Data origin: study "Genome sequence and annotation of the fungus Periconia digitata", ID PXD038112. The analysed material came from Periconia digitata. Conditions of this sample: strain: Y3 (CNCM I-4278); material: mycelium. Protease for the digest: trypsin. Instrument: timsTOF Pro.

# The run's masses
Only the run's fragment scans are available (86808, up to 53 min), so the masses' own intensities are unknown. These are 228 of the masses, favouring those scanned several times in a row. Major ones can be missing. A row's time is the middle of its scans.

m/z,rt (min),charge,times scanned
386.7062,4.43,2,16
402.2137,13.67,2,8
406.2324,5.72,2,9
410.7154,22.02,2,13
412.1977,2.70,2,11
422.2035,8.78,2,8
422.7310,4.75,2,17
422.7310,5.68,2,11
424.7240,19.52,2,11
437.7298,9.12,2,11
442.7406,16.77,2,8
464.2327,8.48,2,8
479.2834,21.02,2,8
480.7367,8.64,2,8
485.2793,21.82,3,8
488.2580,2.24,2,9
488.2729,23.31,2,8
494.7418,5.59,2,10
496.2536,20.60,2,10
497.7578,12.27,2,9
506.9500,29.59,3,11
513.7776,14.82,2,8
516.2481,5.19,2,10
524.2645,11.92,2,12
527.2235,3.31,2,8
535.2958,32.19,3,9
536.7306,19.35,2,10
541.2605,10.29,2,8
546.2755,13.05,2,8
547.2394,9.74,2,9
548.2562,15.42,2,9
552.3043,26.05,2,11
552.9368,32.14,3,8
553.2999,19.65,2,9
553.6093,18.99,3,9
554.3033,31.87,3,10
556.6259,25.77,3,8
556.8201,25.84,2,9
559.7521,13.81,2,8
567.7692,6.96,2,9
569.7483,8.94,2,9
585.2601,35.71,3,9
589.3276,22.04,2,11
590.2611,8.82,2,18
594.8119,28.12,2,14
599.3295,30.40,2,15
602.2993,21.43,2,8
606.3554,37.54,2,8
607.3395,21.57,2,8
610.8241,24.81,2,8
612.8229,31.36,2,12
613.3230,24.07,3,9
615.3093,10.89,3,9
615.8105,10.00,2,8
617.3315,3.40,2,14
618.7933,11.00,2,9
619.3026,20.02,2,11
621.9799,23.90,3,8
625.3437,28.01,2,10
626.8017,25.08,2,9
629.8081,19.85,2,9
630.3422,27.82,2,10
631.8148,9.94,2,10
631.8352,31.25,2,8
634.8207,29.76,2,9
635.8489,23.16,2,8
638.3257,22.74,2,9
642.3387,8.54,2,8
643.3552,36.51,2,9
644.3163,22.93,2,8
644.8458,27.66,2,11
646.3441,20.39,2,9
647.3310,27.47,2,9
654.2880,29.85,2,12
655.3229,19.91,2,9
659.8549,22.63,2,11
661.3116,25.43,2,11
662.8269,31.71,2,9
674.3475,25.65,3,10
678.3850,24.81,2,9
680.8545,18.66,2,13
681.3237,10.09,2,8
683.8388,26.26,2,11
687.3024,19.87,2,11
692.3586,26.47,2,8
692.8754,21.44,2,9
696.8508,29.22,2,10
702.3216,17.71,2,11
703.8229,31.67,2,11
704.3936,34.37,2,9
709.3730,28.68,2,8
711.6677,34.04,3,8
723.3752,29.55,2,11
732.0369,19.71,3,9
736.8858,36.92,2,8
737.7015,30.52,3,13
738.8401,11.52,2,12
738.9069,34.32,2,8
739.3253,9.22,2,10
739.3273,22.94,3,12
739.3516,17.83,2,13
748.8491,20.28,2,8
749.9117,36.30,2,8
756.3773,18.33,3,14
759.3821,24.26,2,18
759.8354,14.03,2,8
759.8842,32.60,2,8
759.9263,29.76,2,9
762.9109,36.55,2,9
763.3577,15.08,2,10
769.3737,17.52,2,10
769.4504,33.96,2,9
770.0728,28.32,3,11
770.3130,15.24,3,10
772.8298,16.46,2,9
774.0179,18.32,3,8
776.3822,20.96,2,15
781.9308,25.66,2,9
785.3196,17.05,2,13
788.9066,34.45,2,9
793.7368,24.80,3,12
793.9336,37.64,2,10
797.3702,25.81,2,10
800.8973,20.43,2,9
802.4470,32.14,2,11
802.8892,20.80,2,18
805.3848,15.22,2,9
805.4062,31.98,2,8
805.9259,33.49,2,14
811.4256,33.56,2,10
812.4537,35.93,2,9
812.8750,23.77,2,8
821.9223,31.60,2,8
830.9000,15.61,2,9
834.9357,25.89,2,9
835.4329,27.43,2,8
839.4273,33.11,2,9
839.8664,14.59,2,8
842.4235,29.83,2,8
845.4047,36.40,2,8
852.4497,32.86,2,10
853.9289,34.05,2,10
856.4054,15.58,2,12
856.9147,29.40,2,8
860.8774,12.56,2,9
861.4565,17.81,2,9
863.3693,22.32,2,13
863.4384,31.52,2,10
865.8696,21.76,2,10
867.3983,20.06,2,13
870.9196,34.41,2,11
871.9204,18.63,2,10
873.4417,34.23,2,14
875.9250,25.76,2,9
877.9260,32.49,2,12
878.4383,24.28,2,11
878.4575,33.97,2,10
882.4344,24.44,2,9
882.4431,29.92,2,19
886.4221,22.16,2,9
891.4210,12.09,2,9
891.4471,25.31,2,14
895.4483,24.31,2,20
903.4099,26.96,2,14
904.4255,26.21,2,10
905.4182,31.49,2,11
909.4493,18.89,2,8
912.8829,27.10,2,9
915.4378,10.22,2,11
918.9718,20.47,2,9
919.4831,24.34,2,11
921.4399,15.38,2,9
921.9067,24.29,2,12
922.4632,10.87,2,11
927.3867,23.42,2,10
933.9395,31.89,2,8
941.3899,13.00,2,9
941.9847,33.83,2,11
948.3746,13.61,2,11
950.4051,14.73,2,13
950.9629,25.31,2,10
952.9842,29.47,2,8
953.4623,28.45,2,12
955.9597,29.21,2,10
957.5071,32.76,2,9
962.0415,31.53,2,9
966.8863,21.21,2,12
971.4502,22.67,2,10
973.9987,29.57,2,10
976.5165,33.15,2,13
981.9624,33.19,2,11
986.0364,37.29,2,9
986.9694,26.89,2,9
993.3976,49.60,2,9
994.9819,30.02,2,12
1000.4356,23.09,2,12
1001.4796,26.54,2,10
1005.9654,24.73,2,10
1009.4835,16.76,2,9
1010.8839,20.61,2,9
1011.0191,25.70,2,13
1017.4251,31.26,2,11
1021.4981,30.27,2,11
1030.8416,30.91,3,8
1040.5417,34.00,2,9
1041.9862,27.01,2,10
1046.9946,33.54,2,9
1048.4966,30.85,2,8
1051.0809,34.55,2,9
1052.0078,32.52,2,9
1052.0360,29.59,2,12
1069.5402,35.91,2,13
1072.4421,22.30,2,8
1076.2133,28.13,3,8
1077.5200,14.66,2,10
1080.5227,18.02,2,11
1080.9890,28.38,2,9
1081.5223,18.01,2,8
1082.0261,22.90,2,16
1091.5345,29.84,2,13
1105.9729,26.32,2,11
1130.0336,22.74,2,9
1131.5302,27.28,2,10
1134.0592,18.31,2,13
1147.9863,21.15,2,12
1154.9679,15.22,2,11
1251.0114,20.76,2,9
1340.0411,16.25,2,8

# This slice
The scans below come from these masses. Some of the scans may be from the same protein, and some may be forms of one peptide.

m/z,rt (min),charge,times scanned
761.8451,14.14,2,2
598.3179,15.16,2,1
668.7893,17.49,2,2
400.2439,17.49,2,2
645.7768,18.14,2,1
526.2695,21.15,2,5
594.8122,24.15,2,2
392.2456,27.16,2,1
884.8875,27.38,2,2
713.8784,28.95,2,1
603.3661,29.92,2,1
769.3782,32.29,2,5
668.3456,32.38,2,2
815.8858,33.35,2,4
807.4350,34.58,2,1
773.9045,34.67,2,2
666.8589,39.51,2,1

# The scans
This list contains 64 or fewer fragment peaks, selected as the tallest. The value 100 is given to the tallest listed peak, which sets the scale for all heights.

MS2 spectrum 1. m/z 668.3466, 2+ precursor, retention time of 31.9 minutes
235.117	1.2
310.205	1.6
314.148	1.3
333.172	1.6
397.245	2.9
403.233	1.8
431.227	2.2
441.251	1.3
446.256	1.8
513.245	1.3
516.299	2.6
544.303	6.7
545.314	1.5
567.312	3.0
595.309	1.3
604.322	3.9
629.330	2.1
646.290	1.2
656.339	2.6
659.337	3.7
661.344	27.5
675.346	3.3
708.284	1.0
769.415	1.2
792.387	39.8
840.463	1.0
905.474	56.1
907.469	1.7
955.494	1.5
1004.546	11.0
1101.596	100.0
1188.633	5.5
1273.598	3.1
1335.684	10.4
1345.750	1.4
Top candidate: FSPVLMGSALADK
Est. probability: 99%
Ion assignments:
314.148: b3-H2O
333.172: y3
403.233: a4
431.227: b4
441.251: int PVLM
446.256: y4
544.303: b5
604.322: y6
659.337: precursor-H2O++
661.344: y7
675.346: b6
792.387: y8
905.474: y9
1004.546: y10
1101.596: y11
1188.633: y12
1335.684: precursor

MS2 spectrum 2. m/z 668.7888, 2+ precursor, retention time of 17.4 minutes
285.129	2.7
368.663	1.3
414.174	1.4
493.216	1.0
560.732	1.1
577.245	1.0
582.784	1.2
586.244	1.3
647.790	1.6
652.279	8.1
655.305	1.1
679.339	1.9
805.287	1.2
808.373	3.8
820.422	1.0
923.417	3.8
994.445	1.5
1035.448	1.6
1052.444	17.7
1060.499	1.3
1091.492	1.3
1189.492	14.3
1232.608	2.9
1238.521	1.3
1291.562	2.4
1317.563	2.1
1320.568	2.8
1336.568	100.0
Top candidate: FHEDEFEEVR
Est. probability: 99%
Ion assignments:
285.129: b2
414.174: b3
586.244: y9-H2O++
679.339: y5
808.373: y6
923.417: y7
1052.444: y8
1189.492: y9
1336.568: precursor

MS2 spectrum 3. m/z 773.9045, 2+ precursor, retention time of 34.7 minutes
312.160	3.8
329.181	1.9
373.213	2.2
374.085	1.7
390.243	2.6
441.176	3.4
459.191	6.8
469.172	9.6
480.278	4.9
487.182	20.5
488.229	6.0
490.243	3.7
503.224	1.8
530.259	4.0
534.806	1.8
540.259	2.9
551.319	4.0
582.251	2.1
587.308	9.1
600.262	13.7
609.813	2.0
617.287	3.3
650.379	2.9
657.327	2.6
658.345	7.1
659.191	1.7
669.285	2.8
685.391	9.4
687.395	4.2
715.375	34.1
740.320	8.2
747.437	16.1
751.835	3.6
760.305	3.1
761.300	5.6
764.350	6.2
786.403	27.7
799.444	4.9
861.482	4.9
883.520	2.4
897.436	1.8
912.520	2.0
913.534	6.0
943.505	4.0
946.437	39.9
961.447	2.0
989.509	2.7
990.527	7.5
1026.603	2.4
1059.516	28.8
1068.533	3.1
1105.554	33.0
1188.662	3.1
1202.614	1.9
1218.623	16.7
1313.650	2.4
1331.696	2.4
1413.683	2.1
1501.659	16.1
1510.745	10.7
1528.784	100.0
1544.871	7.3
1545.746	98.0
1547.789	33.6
Top candidate: QSIIDENPVAVFSK
Est. probability: 99%
Ion assignments:
312.160: b3-NH3
329.181: b3
480.278: y4
540.259: b5-NH3
551.319: y5
609.813: y11++
650.379: y6
747.437: y7
861.482: y8
897.436: b8
990.527: y9
1105.554: y10
1218.623: y11
1313.650: b12
1331.696: y12

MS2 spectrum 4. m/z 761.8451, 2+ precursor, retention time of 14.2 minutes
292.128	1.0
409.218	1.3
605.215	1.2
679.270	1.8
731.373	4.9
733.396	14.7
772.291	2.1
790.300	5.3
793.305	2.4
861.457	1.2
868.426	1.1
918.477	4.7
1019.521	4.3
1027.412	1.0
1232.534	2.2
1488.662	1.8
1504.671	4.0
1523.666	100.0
Top candidate: VDC(cam)ETGQPQVAYR
Est. probability: 90%
Ion assignments:
409.218: y3
605.215: b5
733.396: y6
772.291: b7-H2O
790.300: b7
861.457: y7
918.477: y8
1019.521: y9

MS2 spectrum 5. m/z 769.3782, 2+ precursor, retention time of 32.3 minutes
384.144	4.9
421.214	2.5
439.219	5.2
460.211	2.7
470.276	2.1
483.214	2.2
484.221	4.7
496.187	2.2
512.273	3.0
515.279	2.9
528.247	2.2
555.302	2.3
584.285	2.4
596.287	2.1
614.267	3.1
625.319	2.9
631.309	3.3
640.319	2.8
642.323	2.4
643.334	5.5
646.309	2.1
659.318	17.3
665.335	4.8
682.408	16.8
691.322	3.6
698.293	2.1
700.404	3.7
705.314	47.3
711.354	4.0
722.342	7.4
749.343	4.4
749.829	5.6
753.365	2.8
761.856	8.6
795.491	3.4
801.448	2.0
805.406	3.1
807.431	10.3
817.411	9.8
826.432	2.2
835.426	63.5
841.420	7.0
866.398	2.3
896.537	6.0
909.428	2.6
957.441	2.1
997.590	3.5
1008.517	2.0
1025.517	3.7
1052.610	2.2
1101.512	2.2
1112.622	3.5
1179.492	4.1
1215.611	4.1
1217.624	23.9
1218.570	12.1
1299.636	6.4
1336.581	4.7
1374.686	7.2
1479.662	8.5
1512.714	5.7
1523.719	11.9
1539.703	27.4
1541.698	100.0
Top candidate: not identified

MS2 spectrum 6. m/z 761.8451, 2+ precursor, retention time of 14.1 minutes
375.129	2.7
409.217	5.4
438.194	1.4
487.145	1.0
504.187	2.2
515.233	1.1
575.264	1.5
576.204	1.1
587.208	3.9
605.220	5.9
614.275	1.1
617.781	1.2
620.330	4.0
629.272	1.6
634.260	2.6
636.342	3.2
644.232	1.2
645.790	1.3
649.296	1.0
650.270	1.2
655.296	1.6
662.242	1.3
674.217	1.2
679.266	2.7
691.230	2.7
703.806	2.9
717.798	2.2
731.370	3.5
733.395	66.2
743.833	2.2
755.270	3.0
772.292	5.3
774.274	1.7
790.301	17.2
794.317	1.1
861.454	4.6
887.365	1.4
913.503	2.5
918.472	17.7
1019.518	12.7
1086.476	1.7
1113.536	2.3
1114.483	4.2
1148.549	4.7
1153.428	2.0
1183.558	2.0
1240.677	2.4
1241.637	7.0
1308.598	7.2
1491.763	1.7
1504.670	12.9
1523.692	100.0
The same precursor as scan 4 and at about the same time. The peaks in common include that scan's b5, b7, y3, y6, y7, y8 and y9.
Top candidate: VDC(cam)ETGQPQVAYR
Est. probability: 99%
Ion assignments:
375.129: b3
409.217: y3
587.208: b5-H2O
605.220: b5
636.342: y5
644.232: b6-H2O
645.790: y11-H2O++
662.242: b6
703.806: y12-NH3++
733.395: y6
772.292: b7-H2O
790.301: b7
861.454: y7
887.365: b8
918.472: y8
1019.518: y9
1086.476: a10
1114.483: b10
1148.549: y10
1308.598: y11

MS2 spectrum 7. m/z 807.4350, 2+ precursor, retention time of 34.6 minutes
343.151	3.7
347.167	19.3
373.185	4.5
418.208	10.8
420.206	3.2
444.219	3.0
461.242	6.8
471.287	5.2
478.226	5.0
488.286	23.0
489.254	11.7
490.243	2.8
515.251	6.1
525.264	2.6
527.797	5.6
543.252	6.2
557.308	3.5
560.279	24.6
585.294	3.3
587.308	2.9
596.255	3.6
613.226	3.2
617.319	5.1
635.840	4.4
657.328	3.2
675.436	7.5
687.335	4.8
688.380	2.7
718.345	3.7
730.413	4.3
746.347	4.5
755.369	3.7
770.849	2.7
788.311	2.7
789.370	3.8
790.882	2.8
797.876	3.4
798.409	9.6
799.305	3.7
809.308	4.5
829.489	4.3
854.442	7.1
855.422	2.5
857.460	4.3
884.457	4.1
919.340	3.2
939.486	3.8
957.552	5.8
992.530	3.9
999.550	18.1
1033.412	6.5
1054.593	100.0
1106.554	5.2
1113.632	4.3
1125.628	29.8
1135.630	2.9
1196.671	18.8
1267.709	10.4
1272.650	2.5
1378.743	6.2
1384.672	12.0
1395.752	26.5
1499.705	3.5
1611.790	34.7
Top candidate: AFQAAAPQVLEPLMK
Est. probability: 99%
Ion assignments:
347.167: b3
418.208: b4
488.286: y4
489.254: b5
527.797: y9++
543.252: b6-NH3
560.279: b6
617.319: y5
657.328: b7
730.413: y6
829.489: y7
884.457: b9
957.552: y8
1054.593: y9
1125.628: y10
1196.671: y11
1267.709: y12
1378.743: y13-NH3
1395.752: y13

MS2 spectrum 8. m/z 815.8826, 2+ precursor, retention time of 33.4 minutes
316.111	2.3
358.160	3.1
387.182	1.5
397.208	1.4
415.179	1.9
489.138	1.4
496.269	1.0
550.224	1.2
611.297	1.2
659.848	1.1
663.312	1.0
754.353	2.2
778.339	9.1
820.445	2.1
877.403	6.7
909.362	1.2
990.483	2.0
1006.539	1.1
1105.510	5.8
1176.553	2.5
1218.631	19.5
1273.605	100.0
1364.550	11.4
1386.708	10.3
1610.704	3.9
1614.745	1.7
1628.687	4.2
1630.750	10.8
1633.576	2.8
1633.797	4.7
Top candidate: DEIPADIVDLC(cam)NEK
Est. probability: 99%
Ion assignments:
358.160: b3
397.208: int IPAD
550.224: y4
611.297: int PADIVD
663.312: y5
754.353: b7
778.339: y6
877.403: y7
990.483: y8
1105.510: y9
1176.553: y10
1273.605: y11
1386.708: y12
1630.750: precursor

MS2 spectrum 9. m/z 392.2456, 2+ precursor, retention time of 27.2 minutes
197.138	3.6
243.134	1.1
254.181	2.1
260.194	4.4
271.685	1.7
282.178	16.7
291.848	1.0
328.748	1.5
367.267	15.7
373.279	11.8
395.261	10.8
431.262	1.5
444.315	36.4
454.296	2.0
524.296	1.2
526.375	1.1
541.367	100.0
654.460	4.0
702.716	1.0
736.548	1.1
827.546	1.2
Top candidate: ELPALLK
Est. probability: 45%
Next best: ELPALIK (confidence 45%)
Leucine and isoleucine cannot be told apart here.
Ion assignments under the best match:
243.134: b2
260.194: y2
282.178: int LPA
373.279: y3
395.261: int LPAL
444.315: y4
524.296: b5
541.367: y5
654.460: y6

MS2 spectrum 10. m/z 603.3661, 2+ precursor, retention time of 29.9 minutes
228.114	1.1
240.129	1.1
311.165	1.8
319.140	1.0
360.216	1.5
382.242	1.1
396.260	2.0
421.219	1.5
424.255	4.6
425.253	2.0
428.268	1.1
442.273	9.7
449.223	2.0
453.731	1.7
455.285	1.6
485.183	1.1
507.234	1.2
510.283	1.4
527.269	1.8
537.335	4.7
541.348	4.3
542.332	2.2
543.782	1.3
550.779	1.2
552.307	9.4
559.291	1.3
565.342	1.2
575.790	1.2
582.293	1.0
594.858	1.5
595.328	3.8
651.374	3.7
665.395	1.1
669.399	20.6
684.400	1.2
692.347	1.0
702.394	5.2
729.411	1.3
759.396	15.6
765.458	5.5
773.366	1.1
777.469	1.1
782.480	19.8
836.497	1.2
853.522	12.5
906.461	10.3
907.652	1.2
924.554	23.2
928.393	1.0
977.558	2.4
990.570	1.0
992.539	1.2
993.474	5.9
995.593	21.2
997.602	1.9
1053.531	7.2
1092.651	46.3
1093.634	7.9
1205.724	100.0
Top candidate: IPAAALQVPIGR
Est. probability: 99%
Ion assignments:
396.260: a5
424.255: b5
425.253: y4-NH3
442.273: y4
537.335: b6
541.348: y5
552.307: int PAAALQ
594.858: precursor-NH3++
665.395: b7
669.399: y6
765.458: y7-NH3
782.480: y7
836.497: y8-NH3
853.522: y8
924.554: y9
995.593: y10
1092.651: y11
1205.724: precursor

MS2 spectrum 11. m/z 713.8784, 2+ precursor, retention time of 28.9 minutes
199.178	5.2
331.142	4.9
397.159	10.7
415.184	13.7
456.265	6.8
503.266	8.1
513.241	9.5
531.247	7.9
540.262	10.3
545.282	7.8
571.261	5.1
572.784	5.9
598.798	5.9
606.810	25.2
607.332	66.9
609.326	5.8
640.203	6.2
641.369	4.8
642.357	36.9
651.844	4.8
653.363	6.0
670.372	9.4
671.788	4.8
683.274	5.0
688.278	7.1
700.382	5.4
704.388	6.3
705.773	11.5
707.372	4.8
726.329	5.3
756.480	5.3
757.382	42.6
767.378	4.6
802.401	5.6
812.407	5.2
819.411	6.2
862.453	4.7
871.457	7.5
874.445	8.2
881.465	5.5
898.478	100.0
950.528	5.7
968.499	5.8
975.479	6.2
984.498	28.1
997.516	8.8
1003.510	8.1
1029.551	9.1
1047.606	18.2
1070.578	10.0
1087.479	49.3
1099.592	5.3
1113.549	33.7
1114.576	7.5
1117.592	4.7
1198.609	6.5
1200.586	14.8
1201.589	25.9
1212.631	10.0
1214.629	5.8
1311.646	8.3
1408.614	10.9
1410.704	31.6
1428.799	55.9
Top candidate: TIVENLDPVEAAR
Est. probability: 85%
Ion assignments:
540.262: b5-NH3
606.810: y11++
642.357: y6
653.363: b6-NH3
670.372: b6
757.382: y7
984.498: y9
1113.549: y10
1212.631: y11

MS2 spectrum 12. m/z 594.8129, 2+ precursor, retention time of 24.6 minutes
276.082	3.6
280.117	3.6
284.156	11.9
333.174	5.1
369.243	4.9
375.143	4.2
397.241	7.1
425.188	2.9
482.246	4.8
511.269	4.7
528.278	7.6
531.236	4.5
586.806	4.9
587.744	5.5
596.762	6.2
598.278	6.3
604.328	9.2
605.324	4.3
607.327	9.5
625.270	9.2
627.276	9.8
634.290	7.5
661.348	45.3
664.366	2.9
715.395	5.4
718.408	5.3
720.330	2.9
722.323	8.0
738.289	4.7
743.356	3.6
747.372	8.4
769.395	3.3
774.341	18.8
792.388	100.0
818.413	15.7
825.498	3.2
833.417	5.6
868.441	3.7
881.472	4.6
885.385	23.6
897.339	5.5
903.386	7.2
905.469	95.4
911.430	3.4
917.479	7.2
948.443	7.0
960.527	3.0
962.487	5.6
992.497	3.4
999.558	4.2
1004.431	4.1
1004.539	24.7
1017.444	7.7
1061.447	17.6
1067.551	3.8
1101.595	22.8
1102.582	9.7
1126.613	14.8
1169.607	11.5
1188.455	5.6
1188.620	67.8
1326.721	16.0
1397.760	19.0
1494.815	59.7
Relative to scan 1, this peptide measures about 147.07 Da lighter. Recurring here: that scan's y3, y6, y7, y8, y9, y10 and y11. Moved by the same mass: scan 1's b4 to 284.156 (b3 here), b5 to 397.241 (b4 here), b6 to 528.278 (b5 here).
Top candidate: SPVLMGSALADK
Est. probability: 99%
Ion assignments:
284.156: b3
333.174: y3
397.241: b4
528.278: b5
604.328: y6
661.348: y7
792.388: y8
905.469: y9
1004.539: y10
1101.595: y11
1188.620: precursor

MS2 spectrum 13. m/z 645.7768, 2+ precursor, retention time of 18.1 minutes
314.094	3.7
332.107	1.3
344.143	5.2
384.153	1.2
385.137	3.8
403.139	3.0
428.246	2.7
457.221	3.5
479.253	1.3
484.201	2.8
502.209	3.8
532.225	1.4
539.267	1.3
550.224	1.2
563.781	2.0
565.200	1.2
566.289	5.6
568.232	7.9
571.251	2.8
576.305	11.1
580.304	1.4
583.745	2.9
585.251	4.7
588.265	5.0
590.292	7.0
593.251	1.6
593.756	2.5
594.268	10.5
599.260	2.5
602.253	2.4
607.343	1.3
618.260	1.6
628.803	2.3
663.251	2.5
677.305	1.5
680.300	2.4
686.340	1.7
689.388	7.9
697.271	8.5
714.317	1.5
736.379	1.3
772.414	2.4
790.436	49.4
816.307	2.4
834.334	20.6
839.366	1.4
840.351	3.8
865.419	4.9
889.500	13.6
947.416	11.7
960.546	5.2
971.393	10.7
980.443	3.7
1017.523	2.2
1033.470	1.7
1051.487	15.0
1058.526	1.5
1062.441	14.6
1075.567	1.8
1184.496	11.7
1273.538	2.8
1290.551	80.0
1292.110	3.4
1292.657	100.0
Top candidate: DIDLHEDYDR
Est. probability: 99%
Ion assignments:
344.143: b3
457.221: b4
550.224: y4-H2O
568.232: y4
588.265: y9++
697.271: y5
834.334: y6
947.416: y7
1062.441: y8
1290.551: precursor
Probably mixed in: ESDAVTINSVTR/2 at m/z 646.33, with b3 332.107, b5 502.209, y5 576.305, y6 689.388, y7 790.436, y8 889.500, y9 960.546, y10 1075.567

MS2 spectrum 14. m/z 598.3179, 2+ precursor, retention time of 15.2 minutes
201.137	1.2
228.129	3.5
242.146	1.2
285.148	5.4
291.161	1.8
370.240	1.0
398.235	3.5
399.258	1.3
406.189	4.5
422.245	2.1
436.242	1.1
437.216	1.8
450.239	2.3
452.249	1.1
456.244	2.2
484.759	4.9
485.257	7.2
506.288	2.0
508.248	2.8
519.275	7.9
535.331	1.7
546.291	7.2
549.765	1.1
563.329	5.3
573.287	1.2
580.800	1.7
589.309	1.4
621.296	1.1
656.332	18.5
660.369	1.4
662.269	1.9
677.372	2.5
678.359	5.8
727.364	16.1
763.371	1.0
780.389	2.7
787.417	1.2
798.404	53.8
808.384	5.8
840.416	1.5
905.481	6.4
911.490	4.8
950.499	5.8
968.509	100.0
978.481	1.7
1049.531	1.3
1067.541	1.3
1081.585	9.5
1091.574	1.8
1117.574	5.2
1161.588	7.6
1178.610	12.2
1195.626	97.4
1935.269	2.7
Top candidate: NIGIAAHIDSGK
Est. probability: 99%
Ion assignments:
228.129: b2
242.146: int GIA
285.148: b3
291.161: y3
370.240: a4
398.235: b4
406.189: y4
452.249: b5-NH3
456.244: y9++
484.759: y10++
519.275: y5
589.309: precursor-H2O++
656.332: y6
677.372: b7
727.364: y7
780.389: y8-H2O
798.404: y8
905.481: b9
911.490: y9
950.499: y10-H2O
968.509: y10
1049.531: b11
1081.585: y11

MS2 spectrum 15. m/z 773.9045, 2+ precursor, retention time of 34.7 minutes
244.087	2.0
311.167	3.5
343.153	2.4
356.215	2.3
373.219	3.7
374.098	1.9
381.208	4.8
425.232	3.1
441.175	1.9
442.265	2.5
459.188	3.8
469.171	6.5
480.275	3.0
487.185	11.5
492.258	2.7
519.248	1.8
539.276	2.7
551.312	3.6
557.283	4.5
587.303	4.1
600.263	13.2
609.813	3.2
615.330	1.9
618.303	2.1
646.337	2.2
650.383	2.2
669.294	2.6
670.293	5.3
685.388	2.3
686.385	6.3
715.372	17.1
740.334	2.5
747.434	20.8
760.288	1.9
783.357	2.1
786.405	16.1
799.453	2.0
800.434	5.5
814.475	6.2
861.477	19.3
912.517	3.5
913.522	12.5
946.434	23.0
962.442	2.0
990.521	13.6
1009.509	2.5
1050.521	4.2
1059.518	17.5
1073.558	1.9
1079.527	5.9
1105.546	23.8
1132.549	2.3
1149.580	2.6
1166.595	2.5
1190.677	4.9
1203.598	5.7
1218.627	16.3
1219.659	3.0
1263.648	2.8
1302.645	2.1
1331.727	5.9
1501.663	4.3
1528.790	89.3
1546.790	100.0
The same precursor as scan 3 and at about the same time. Shared peaks include that scan's y5, y6, y7, y8, y9, y10, y11 and y11++.
Top candidate: QSIIDENPVAVFSK
Est. probability: 99%
Ion assignments:
311.167: b3-H2O
381.208: y3
425.232: b4-NH3
442.265: b4
480.275: y4
539.276: b5-H2O
551.312: y5
557.283: b5
609.813: y11++
650.383: y6
669.294: b6-NH3
747.434: y7
783.357: b7-NH3
861.477: y8
990.521: y9
1050.521: b10-NH3
1105.546: y10
1149.580: b11-NH3
1166.595: b11
1218.627: y11
1331.727: y12
1546.790: precursor

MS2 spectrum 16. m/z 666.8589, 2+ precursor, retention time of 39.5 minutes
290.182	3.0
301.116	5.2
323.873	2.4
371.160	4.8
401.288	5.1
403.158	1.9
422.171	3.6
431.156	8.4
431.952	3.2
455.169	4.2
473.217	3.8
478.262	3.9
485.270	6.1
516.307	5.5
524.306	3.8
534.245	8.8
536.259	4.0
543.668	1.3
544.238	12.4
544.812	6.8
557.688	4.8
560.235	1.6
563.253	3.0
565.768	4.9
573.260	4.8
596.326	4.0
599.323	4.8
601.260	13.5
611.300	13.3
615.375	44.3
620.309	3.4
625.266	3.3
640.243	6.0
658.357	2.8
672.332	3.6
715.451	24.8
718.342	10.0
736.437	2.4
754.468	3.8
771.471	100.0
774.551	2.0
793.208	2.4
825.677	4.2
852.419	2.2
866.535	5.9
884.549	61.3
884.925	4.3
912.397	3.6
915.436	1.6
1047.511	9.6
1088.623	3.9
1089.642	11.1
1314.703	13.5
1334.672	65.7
Top candidate: EDGFLGVVDLIR
Est. probability: 90%
Ion assignments:
401.288: y3
431.156: b4-H2O
516.307: y4
544.238: b5-H2O
601.260: b6-H2O
615.375: y5
658.357: precursor-NH3++
718.342: b7
771.471: y7
866.535: y8-H2O
884.549: y8
1088.623: y10

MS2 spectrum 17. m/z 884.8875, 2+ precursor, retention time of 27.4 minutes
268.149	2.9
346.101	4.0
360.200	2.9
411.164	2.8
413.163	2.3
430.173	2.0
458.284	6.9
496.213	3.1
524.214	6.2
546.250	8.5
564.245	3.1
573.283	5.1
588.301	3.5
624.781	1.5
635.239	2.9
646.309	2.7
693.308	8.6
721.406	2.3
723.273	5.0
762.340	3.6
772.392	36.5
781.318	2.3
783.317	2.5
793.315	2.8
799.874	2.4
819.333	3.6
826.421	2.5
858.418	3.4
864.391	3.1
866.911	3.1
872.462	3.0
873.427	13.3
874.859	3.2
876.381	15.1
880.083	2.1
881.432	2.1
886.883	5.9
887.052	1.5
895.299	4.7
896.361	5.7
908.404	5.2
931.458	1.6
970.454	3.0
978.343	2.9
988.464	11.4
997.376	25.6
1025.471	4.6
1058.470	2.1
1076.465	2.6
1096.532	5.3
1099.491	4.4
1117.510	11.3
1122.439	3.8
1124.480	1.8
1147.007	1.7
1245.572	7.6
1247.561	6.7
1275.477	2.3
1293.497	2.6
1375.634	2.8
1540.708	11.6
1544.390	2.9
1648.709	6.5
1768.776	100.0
Top candidate: NDFFQEDTPSEVANR
Est. probability: 99%
Ion assignments:
360.200: y3
524.214: b4
588.301: y5
635.239: b5-NH3
772.392: y7
781.318: b6
873.427: y8
876.381: precursor-NH3++
970.454: y9-H2O
988.464: y9
997.376: b8
1099.491: y10-H2O
1117.510: y10
1245.572: y11
1293.497: b11-NH3
1375.634: y12-NH3
1768.776: precursor

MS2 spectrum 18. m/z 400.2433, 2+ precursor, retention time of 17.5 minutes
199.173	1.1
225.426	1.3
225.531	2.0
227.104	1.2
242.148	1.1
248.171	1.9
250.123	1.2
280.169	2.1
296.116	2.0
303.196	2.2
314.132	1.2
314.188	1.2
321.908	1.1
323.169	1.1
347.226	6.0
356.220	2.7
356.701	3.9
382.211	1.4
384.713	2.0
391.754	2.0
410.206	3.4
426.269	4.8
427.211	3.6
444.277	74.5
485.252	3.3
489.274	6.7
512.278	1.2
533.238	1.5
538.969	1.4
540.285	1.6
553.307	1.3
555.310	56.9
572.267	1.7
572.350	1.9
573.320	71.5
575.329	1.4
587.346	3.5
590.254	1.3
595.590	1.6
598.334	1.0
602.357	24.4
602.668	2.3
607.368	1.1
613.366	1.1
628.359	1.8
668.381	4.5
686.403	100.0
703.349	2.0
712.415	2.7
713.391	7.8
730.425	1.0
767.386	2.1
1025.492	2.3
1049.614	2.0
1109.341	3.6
Top candidate: no peptide assigned

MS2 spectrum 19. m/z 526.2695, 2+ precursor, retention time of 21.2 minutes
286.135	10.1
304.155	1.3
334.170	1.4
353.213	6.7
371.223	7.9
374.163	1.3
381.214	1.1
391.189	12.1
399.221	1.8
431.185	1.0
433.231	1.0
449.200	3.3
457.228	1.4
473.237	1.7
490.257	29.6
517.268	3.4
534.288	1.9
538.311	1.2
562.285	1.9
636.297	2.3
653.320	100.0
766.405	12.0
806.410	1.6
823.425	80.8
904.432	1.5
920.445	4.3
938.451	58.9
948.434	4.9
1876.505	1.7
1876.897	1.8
Top candidate: AVDVYIDEK
Est. probability: 25%
Ion assignments:
286.135: b3
334.170: y5++
374.163: y3-NH3
391.189: y3
517.268: precursor-H2O++
766.405: y6

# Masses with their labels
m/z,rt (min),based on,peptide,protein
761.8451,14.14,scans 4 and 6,VDC(cam)ETGQPQVAYR,MEF1
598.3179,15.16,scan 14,NIGIAAHIDSGK,MEF1
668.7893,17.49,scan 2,FHEDEFEEVR,DUF8035 domain-containing protein (A0A9W4ULC1)
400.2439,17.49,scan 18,unknown,-
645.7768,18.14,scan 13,DIDLHEDYDR,DUF8035 domain-containing protein (A0A9W4ULC1)
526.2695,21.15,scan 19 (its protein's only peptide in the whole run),AVDVYIDEK (only a guess),"NACHT domain-containing protein (A0A9W4UNX9), if the peptide is right (rests on one peptide)"
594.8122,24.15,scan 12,SPVLMGSALADK,MEF1
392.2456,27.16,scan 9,ELPALLK (I or L uncertain),Glutaredoxin domain-containing protein (A0A9W4UC27)
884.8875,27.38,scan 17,NDFFQEDTPSEVANR,DUF8035 domain-containing protein (A0A9W4ULC1)
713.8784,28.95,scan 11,TIVENLDPVEAAR,MEF1
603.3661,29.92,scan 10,IPAAALQVPIGR,MEF1
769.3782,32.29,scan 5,unknown,-
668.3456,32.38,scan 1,FSPVLMGSALADK,MEF1
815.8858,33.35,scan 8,DEIPADIVDLC(cam)NEK,MEF1
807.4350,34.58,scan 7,AFQAAAPQVLEPLMK,MEF1
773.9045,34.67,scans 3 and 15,QSIIDENPVAVFSK,Glutaredoxin domain-containing protein (A0A9W4UC27)
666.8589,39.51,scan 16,EDGFLGVVDLIR,MEF1

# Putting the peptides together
- Scans 1, 4, 6, 7, 8, 10, 11, 12, 14 and 16: 9 peptides of Elongation factor G, mitochondrial (MEF1, A0A9W4UIY5). These scans cover residues 86-98, 104-115, 260-283, 301-314, 357-369, 572-584 and 693-707 of its 800 residues.
- Scans 2, 13 and 17: 3 peptides of DUF8035 domain-containing protein (PDIGIT_LOCUS10536, A0A9W4ULC1). These scans cover residues 59-68, 99-113 and 188-197 of its 506 residues.
- Scans 3, 9 and 15: 2 peptides of Glutaredoxin domain-containing protein (PDIGIT_LOCUS5967, A0A9W4UC27). These scans cover residues 8-21 and 90-96 of its 101 residues.